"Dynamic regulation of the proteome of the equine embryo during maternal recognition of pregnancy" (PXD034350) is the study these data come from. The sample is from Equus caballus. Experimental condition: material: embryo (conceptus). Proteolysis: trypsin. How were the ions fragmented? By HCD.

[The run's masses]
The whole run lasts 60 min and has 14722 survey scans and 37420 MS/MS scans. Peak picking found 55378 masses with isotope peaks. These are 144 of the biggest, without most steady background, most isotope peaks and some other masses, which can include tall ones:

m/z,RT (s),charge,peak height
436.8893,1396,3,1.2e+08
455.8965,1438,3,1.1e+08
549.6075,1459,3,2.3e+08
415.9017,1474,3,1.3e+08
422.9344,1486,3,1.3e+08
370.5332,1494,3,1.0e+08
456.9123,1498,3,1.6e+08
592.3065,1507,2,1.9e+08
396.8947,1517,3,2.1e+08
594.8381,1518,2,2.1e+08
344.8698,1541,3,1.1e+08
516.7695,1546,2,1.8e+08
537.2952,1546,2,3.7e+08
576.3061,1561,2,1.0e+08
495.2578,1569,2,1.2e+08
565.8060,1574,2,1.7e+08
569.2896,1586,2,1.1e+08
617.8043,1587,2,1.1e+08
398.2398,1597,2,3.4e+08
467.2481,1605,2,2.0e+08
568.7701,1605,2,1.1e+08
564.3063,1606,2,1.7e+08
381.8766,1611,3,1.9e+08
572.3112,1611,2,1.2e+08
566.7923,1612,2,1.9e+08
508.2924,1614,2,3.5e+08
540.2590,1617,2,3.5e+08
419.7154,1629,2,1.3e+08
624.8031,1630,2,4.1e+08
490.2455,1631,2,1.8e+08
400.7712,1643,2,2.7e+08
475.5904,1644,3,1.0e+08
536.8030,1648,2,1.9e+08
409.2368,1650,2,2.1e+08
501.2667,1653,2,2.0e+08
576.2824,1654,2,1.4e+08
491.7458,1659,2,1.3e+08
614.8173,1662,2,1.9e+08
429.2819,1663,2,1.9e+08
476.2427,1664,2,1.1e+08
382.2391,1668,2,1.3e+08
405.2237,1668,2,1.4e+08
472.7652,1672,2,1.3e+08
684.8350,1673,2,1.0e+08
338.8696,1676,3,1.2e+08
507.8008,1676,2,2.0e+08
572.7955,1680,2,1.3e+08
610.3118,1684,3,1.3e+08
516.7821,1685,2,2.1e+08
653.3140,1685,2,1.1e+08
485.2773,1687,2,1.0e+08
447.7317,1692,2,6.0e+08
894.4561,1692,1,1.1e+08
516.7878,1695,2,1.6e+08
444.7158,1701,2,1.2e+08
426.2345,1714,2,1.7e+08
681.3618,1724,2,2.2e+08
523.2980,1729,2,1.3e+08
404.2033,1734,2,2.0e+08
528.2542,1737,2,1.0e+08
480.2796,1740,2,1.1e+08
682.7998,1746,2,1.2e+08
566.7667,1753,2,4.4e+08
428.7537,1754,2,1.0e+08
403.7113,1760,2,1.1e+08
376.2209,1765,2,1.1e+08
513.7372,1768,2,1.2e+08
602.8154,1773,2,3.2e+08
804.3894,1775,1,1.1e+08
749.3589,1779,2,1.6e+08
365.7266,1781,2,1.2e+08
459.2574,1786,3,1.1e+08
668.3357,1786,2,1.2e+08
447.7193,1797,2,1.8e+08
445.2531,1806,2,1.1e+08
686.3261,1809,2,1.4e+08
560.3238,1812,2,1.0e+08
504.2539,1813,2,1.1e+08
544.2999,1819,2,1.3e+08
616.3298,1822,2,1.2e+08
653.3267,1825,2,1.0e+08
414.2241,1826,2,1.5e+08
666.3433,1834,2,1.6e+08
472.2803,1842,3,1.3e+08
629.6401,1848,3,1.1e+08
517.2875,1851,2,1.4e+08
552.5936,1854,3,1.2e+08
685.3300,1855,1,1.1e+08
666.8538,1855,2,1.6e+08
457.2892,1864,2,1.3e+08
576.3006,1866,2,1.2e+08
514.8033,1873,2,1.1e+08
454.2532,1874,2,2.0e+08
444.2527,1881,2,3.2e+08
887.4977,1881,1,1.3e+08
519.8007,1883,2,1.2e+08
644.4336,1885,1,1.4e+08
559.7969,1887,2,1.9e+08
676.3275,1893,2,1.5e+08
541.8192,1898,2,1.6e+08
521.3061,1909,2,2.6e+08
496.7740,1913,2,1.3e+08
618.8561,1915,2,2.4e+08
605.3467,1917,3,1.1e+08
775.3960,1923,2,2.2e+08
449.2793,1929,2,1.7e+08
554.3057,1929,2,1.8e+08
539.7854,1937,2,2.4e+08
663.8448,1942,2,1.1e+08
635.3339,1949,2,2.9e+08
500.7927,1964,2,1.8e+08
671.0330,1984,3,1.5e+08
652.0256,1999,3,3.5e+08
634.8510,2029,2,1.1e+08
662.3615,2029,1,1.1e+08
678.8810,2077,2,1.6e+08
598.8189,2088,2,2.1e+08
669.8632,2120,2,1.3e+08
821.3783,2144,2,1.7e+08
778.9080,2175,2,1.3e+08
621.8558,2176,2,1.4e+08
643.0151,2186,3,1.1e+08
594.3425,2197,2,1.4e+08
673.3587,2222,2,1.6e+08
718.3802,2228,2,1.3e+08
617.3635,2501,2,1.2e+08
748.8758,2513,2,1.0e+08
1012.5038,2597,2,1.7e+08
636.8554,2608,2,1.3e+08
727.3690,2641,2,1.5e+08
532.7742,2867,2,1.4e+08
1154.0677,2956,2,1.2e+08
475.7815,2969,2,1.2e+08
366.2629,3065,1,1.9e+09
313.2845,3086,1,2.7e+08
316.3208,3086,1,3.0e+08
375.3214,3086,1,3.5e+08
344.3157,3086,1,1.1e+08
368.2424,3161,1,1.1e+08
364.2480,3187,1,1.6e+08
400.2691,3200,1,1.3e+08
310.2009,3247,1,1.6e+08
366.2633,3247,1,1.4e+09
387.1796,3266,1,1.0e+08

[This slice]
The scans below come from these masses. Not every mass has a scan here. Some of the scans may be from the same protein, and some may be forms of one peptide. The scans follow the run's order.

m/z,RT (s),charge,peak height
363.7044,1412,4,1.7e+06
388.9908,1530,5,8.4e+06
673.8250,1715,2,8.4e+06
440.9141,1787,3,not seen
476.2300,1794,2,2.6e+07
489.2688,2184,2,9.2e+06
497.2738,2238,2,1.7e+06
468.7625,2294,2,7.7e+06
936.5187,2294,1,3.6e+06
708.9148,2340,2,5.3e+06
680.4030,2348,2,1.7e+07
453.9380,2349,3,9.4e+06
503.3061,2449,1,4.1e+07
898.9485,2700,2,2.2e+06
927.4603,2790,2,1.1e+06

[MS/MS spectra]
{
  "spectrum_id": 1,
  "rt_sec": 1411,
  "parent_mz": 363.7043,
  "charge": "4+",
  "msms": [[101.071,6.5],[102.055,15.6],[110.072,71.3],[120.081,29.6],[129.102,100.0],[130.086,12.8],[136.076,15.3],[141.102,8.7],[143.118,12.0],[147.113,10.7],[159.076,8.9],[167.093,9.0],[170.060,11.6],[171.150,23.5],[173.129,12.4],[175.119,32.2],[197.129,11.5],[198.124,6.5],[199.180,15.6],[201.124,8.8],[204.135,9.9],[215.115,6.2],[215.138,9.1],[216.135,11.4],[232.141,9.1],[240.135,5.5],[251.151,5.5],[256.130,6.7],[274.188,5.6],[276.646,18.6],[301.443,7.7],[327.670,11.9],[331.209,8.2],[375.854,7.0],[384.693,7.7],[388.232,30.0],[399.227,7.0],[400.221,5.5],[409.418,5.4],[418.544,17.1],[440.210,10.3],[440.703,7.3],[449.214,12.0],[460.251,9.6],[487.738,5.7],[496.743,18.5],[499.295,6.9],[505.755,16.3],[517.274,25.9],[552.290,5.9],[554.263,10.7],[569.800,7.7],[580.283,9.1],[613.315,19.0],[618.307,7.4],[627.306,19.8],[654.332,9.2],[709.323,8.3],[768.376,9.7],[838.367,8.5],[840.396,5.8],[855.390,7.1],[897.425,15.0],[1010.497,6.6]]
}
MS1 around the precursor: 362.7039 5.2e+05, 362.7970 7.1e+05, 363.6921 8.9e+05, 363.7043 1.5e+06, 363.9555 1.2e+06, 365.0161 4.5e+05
Proposed peptides:
* IISKIENHE(cam)GVR: weak
* IISKIENH(cam)EGVR: very weak
The doubt is over which residue is modified.
Explained peaks, taking the likeliest candidate:
E immonium: 102.055
H immonium: 110.072
y1: 175.119
a2: 199.180
y2: 274.188
y5 2+: 327.670
y3: 331.209
y6 2+: 384.693
y7-H2O 2+: 440.210
y7-NH3 2+: 440.703
y7 2+: 449.214
y8 2+: 505.755
y4: 517.274
y9 2+: 569.800
y10 2+: 613.315
y5: 654.332
y6: 768.376
y7: 897.425
y8: 1010.497

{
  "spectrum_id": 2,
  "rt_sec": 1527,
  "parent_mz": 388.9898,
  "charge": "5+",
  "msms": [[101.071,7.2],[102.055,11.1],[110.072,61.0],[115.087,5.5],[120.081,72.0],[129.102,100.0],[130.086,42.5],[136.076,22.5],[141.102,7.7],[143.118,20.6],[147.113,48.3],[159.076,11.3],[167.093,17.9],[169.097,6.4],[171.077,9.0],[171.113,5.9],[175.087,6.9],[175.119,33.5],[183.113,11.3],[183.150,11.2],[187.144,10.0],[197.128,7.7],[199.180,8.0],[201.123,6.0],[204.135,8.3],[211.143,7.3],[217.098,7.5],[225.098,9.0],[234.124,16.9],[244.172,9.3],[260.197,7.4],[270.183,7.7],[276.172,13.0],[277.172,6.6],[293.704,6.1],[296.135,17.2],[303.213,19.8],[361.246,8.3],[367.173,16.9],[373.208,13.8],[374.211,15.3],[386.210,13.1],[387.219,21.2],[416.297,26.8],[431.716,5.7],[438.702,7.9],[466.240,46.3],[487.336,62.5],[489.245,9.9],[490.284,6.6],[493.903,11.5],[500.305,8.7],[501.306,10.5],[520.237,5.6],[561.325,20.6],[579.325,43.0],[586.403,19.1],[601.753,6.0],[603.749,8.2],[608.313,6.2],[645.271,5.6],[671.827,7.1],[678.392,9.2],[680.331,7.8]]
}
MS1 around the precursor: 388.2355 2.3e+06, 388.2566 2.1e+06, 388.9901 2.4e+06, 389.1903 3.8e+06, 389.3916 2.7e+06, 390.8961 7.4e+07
Proposed peptides:
* (cam)-LNFSHGTHEYHAETIK: very weak
* LNFSHGTHEYH(cam)AETIK: very weak
The doubt is over which residue is modified.
Explained peaks, taking the likeliest candidate:
E immonium: 102.055
H immonium: 110.072
F immonium: 120.081
y1-H2O: 129.102
y1-NH3: 130.086
Y immonium: 136.076
a1: 143.118
y1: 147.113
b1: 171.113
y2: 260.197
internal-HGT: 296.135
y3: 361.246
y4: 490.284
y5: 561.325

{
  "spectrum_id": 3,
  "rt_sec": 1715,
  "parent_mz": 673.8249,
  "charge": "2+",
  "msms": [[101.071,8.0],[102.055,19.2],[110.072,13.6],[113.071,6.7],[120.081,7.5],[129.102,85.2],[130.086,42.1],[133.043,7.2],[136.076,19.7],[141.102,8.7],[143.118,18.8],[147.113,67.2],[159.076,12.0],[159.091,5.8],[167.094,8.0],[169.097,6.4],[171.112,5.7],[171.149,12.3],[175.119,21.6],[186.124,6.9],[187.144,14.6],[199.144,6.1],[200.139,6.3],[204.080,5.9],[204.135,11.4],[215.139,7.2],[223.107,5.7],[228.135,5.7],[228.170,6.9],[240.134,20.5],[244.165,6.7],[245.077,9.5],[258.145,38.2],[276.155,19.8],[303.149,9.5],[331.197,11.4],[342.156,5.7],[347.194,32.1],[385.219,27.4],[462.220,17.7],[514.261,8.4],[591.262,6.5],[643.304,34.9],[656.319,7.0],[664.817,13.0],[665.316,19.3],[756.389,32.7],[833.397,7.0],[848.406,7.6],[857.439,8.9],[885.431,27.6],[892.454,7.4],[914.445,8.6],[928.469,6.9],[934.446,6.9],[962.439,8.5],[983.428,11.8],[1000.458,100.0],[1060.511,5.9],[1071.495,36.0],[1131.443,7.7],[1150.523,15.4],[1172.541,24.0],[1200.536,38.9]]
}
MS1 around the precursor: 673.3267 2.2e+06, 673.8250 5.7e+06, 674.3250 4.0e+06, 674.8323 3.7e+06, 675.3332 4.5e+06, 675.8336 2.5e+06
Proposed peptides:
* RLDEELEDAEK: very strong
Explained peaks:
E immonium: 102.055
y1-H2O: 129.102
y1-NH3: 130.086
y1: 147.113
internal-DE: 245.077
y2-H2O: 258.145
y2: 276.155
y3: 347.194
b3: 385.219
y4: 462.220
b4: 514.261
y5: 591.262
b5: 643.304
parent-H2O 2+: 664.817
parent-NH3 2+: 665.316
b6: 756.389
a7: 857.439
b7: 885.431
y8: 962.439
b8-NH3: 983.428
b8: 1000.458
b9: 1071.495
y10-H2O: 1172.541
b10: 1200.536

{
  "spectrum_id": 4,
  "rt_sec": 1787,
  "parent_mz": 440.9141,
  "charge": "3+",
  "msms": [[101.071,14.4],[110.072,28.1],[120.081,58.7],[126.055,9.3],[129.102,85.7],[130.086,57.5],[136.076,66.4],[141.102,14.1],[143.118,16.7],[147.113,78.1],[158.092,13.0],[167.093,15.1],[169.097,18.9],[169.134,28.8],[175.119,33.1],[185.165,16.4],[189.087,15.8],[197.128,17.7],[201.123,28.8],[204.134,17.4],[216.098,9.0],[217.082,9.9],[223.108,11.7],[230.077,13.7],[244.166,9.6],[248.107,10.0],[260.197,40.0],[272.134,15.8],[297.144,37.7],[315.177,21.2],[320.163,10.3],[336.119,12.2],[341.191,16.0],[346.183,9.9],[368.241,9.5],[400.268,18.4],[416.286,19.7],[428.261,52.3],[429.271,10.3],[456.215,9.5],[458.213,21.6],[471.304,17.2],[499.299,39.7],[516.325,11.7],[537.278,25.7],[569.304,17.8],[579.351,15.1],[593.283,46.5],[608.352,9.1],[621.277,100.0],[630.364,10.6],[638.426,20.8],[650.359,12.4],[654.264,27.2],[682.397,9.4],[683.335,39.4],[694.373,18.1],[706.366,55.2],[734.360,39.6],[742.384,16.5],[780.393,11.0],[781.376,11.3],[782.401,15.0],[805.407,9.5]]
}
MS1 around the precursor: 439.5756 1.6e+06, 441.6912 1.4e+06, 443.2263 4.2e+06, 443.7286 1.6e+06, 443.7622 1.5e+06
Proposed peptides:
* (cam)-RTIAQDYGVLK: moderate
Explained peaks:
Q immonium: 101.071
y1-H2O: 129.102
y1-NH3: 130.086
Y immonium: 136.076
y1: 147.113
b2 2+: 158.092
y2: 260.197
b2: 315.177
internal-YGV: 320.163
internal-DYG: 336.119
a3: 400.268
y4: 416.286
b3: 428.261
a4: 471.304
b4: 499.299
y5: 579.351
y6: 694.373
b6: 742.384
y7-NH3: 805.407

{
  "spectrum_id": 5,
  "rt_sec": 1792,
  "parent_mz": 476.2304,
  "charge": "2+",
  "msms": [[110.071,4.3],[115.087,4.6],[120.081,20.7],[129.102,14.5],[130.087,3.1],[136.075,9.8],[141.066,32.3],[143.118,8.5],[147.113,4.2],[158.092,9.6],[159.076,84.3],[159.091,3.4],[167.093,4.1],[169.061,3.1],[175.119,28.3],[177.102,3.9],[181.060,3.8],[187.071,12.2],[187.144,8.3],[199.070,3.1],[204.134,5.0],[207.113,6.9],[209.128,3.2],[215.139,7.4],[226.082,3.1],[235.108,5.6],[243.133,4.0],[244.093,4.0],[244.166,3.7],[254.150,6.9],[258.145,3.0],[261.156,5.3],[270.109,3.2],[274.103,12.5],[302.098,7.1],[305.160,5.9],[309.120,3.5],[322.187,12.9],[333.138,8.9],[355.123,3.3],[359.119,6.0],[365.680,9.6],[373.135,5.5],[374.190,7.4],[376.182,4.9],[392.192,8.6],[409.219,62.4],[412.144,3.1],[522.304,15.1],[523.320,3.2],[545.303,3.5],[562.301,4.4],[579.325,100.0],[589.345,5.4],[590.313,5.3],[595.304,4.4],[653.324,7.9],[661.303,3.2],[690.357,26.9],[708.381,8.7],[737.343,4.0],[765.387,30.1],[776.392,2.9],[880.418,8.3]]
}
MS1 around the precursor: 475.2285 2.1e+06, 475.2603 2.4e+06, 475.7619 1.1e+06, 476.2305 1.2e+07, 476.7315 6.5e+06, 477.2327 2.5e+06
Proposed peptides:
* ADE(cam)GISFR: moderate
Explained peaks:
F immonium: 120.081
y1-NH3: 158.092
a2: 159.076
b2-H2O: 169.061
y1: 175.119
b2: 187.071
internal-SF-CO: 207.113
internal-E(cam)G-H2O: 226.082
internal-SF: 235.108
internal-E(cam)G: 244.093
internal-GIS: 258.145
internal-DE(cam)-CO: 274.103
internal-DE(cam): 302.098
y2-NH3: 305.160
y2: 322.187
b3-H2O: 355.123
internal-DE(cam)G: 359.119
b3: 373.135
y6-H2O 2+: 374.190
y3-NH3: 392.192
y3: 409.219
b4-H2O: 412.144
y4: 522.304
y5-NH3: 562.301
y5: 579.325
y6: 765.387
y7: 880.418

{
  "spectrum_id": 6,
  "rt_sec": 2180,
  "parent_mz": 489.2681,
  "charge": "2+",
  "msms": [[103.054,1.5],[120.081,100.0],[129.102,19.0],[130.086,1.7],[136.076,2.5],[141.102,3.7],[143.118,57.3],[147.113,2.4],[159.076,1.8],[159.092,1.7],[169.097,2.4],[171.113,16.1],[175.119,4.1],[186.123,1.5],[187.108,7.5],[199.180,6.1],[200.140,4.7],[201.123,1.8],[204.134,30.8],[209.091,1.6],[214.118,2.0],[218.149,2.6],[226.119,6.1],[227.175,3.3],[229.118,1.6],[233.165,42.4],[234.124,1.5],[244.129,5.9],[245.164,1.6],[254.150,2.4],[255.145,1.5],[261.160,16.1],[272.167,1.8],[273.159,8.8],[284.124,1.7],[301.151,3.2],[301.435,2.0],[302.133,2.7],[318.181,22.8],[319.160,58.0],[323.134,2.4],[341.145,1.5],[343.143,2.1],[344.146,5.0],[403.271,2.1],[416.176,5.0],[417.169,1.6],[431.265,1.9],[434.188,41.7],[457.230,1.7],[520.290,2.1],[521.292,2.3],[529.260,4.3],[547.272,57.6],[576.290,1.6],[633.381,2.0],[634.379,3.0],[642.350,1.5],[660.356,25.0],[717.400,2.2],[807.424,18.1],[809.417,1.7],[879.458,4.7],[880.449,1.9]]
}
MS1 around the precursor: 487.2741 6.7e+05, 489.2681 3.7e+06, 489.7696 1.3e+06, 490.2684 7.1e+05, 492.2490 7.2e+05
Proposed peptides:
* GLFIIDD(cam)K: weak
* GLFIIDDK(cam): very weak
The doubt is over which residue is modified.
Explained peaks, taking the likeliest candidate:
F immonium: 120.081
y1-H2O: 129.102
y1-NH3: 130.086
a2: 143.118
y1: 147.113
b2: 171.113
internal-II-CO: 199.180
internal-ID-CO: 201.123
internal-II: 227.175
internal-ID: 229.118
internal-LF-CO: 233.165
internal-LF: 261.160
y2-H2O: 301.151
y2-NH3: 302.133
b3: 318.181
y2: 319.160
a4: 403.271
y3-H2O: 416.176
b4: 431.265
y3: 434.188
y4-H2O: 529.260
y4: 547.272
y5-H2O: 642.350
y5: 660.356
y6: 807.424

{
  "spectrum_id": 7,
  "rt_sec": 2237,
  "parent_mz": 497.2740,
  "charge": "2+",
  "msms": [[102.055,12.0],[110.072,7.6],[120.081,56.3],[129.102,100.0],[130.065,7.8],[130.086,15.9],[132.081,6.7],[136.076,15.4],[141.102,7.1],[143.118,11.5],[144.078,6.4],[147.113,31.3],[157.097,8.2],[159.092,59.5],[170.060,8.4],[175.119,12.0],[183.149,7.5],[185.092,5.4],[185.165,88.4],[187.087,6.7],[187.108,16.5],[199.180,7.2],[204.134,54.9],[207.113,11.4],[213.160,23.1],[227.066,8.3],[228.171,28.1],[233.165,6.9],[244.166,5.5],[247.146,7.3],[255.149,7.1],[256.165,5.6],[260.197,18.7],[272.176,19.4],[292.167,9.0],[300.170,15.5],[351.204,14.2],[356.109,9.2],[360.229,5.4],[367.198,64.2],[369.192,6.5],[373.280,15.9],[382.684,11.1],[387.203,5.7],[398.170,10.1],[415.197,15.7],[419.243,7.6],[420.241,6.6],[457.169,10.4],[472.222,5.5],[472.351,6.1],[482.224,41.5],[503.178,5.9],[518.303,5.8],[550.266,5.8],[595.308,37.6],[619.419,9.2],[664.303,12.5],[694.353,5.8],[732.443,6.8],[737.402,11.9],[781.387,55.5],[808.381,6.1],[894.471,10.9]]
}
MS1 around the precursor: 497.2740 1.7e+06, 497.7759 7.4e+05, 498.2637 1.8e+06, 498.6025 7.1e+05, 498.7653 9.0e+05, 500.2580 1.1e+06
Proposed peptides:
* VLWLD(cam)YK: weak
Explained peaks:
y1-H2O: 129.102
y1-NH3: 130.086
Y immonium: 136.076
y1: 147.113
W immonium: 159.092
a2: 185.165
b2: 213.160
y2-H2O: 292.167
y5-NH3 2+: 382.684
internal-WLD(cam): 472.222
y3: 482.224
y4: 595.308
y5: 781.387
y6: 894.471

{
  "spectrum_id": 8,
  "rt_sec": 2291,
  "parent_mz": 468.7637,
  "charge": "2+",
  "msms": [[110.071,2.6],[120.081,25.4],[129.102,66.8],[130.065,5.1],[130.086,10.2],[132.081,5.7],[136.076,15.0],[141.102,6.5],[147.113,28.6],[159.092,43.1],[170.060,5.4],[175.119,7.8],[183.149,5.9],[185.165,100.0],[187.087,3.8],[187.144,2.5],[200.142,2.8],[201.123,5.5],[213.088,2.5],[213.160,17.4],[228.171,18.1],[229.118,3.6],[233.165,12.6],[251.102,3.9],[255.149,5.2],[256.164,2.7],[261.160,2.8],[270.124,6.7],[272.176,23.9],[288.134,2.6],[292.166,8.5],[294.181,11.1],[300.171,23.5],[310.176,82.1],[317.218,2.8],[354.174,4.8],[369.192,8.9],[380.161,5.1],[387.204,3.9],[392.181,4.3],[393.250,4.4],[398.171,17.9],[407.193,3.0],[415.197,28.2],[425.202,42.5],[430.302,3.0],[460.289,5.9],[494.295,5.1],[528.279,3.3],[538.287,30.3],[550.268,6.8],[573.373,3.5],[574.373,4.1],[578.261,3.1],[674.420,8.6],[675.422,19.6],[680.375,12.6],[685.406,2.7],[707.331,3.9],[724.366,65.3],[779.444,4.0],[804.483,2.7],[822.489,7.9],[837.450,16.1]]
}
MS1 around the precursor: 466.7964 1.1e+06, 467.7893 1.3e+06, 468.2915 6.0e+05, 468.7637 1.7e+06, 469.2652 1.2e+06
Proposed peptides:
* VLWLDYK: very strong
Explained peaks:
y1-H2O: 129.102
y1-NH3: 130.086
Y immonium: 136.076
y1: 147.113
W immonium: 159.092
a2: 185.165
internal-LD-CO: 201.123
b2: 213.160
internal-LD: 229.118
internal-LW-CO: 272.176
y2-H2O: 292.166
internal-LW: 300.171
y2: 310.176
y5-NH3 2+: 354.174
internal-LDY: 392.181
y3-H2O: 407.193
internal-WLD: 415.197
y3: 425.202
internal-LWLD: 528.279
y4: 538.287
internal-WLDY: 578.261
y5: 724.366
y6: 837.450

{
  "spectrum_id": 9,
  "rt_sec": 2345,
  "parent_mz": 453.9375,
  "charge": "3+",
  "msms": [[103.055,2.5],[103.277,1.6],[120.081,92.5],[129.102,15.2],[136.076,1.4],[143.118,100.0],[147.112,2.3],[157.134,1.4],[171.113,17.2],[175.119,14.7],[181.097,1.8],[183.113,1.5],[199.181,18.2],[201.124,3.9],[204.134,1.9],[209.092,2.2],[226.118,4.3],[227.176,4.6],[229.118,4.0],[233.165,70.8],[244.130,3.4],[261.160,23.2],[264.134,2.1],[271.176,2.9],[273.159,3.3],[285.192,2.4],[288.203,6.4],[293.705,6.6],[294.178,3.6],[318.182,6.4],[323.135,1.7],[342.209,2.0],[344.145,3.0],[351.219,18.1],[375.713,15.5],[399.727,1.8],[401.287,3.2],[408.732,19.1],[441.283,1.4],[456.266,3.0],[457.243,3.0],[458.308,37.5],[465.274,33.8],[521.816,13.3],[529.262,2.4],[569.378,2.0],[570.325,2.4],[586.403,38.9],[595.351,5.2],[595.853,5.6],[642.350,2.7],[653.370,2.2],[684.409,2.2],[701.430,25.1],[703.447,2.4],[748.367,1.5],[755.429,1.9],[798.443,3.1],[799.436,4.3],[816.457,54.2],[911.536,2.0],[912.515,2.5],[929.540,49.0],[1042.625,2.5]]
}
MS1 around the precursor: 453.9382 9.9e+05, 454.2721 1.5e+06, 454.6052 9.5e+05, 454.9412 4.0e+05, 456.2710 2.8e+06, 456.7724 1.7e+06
Proposed peptides:
* GLFIIDDKGILR: very strong
Explained peaks:
F immonium: 120.081
a2: 143.118
b2: 171.113
y1: 175.119
internal-II-CO: 199.181
internal-ID-CO: 201.124
internal-II: 227.176
internal-ID: 229.118
internal-LF-CO: 233.165
internal-DK: 244.130
internal-LF: 261.160
y2-NH3: 271.176
y5-NH3 2+: 285.192
y2: 288.203
y5 2+: 293.705
b3: 318.182
internal-IDD: 344.145
y6 2+: 351.219
y7-H2O 2+: 399.727
y3: 401.287
y7 2+: 408.732
y4-NH3: 441.283
y8-H2O 2+: 456.266
y4: 458.308
y8 2+: 465.274
y9 2+: 521.816
y5-NH3: 569.378
y5: 586.403
y10 2+: 595.351
y10 2+ isotope: 595.853
y6-NH3: 684.409
y6: 701.430
y7-H2O: 798.443
y7-NH3: 799.436
y7: 816.457
y8-H2O: 911.536
y8-NH3: 912.515
y8: 929.540
y9: 1042.625

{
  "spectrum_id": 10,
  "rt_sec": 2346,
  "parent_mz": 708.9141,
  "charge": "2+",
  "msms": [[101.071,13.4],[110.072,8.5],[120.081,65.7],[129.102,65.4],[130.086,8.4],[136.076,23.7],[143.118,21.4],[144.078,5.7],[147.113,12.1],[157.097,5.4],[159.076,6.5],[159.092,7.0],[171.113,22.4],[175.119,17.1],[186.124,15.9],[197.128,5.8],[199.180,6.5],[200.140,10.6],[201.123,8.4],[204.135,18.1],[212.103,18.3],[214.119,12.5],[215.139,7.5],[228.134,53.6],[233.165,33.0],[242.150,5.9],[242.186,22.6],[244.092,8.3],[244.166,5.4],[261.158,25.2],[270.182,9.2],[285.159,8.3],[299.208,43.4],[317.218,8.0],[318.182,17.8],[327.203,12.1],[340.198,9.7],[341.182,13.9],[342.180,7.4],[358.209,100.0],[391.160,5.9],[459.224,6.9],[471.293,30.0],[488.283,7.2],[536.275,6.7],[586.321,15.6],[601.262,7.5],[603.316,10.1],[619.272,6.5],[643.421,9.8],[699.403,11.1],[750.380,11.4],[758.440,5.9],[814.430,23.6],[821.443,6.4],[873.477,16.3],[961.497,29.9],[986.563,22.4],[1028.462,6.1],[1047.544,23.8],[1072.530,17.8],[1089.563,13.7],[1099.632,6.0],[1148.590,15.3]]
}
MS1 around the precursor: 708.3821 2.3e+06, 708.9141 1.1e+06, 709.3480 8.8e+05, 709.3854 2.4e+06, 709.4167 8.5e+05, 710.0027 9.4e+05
Relative to scan 9, the neutral mass is about 57.02 Da heavier. Shared peaks include scan 9's b2, b3 and y1. Moved by the same mass: scan 9's y5 to 643.421, y6 to 758.440, y7 to 873.477, y8 to 986.563, y9 to 1099.632.
Proposed peptides:
* GLFIIDDK(cam)GILR: weak
* GLFIIDD(cam)KGILR: very weak
The doubt is over which residue is modified.
Explained peaks, taking the likeliest candidate:
F immonium: 120.081
a2: 143.118
b2: 171.113
y1: 175.119
b3: 318.182
y5: 643.421
y6: 758.440
y7: 873.477
y8: 986.563
y9: 1099.632

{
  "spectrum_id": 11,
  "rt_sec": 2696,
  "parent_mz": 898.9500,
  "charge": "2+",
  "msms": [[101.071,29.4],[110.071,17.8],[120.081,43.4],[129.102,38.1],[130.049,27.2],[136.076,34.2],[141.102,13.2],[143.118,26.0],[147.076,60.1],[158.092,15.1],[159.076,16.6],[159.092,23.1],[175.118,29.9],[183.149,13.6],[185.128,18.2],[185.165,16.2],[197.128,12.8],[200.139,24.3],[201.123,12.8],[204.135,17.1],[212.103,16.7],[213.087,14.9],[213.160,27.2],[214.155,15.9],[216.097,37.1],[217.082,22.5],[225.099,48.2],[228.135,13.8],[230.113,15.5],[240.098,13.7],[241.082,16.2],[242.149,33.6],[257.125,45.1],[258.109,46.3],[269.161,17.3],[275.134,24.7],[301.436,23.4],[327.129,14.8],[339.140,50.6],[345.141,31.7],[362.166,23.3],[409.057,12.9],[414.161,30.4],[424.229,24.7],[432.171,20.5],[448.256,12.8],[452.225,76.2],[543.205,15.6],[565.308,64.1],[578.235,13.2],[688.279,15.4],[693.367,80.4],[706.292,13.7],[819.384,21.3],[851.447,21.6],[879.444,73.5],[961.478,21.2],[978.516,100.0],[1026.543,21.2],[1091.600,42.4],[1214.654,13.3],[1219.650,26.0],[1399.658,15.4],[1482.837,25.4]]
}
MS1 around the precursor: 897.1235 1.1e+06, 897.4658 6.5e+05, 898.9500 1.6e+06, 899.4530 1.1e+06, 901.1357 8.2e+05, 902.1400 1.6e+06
Proposed peptides:
* SHNILQWVLQTDSQQ: very strong
Explained peaks:
Q immonium: 101.071
H immonium: 110.071
y1-NH3: 130.049
y1: 147.076
W immonium: 159.092
internal-VL-CO: 185.165
internal-NI-CO: 200.139
internal-QT-H2O: 212.103
internal-VL: 213.160
internal-LQ-CO: 214.155
internal-SQ: 216.097
internal-TD: 217.082
b2: 225.099
internal-NI: 228.135
internal-QT: 230.113
internal-LQ: 242.149
y2-H2O: 257.125
y2-NH3: 258.109
y2: 275.134
b3: 339.140
y3-NH3: 345.141
y3: 362.166
a4: 424.229
internal-QTDS: 432.171
b4: 452.225
b5: 565.308
y5: 578.235
y6-H2O: 688.279
b6: 693.367
y6: 706.292
y7: 819.384
a7: 851.447
b7: 879.444
b8-NH3: 961.478
b8: 978.516
b9: 1091.600
b10: 1219.650

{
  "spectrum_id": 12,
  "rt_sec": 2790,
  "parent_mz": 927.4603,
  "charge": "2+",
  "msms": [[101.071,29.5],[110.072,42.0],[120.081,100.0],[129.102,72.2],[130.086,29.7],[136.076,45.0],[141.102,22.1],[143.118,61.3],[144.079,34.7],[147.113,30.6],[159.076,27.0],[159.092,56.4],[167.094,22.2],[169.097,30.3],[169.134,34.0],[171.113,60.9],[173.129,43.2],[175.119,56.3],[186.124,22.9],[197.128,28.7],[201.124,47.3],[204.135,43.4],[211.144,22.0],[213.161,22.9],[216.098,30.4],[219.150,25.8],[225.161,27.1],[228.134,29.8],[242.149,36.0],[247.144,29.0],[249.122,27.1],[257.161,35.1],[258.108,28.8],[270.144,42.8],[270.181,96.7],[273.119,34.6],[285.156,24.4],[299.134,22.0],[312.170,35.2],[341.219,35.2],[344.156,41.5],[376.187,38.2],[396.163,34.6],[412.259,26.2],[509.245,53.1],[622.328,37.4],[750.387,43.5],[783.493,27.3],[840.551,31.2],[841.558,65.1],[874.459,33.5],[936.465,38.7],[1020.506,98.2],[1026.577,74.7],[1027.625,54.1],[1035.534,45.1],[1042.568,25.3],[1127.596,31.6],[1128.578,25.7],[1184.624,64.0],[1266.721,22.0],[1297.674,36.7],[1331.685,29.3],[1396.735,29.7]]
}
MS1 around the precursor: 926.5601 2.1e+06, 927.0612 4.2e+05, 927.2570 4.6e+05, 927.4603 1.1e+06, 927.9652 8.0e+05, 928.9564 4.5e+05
Proposed peptides:
* (cam)-SHNILQWVLQTDSQQ: very weak
* SH(cam)NILQWVLQTDSQQ: very weak
The doubt is over which residue is modified.
Explained peaks, taking the likeliest candidate:
Q immonium: 101.071
H immonium: 110.072
W immonium: 159.092
y2-NH3: 258.108
y3-H2O: 344.156
b3: 396.163
b4: 509.245
b5: 622.328
b6: 750.387
b7: 936.465
b8: 1035.534

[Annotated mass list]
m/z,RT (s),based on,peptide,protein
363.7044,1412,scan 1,IISKIENHE(cam)GVR (only a guess),"PKM, if the peptide is right"
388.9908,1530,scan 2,(cam)-LNFSHGTHEYHAETIK (only a guess),"PKM, if the peptide is right"
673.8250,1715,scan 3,RLDEELEDAEK,PSMD6
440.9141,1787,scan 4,(cam)-RTIAQDYGVLK (uncertain),"PRDX1, if the peptide is right"
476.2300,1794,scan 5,ADE(cam)GISFR (uncertain),"PRDX1, if the peptide is right"
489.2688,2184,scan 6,GLFIIDD(cam)K (uncertain),"PRDX1, if the peptide is right"
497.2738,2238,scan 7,VLWLD(cam)YK (only a guess),"PKM, if the peptide is right"
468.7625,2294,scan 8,VLWLDYK,PKM
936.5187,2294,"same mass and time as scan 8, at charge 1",VLWLDYK,PKM
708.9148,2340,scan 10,GLFIIDDK(cam)GILR (uncertain),"PRDX1, if the peptide is right"
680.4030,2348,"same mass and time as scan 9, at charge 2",GLFIIDDKGILR,PRDX1
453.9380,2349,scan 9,GLFIIDDKGILR,PRDX1
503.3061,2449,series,"probably an ethoxylated polymer, in a series 44.026 Da apart in neutral mass",-
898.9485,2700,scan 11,SHNILQWVLQTDSQQ,LRRC59
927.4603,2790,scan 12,(cam)-SHNILQWVLQTDSQQ (only a guess),"LRRC59, if the peptide is right"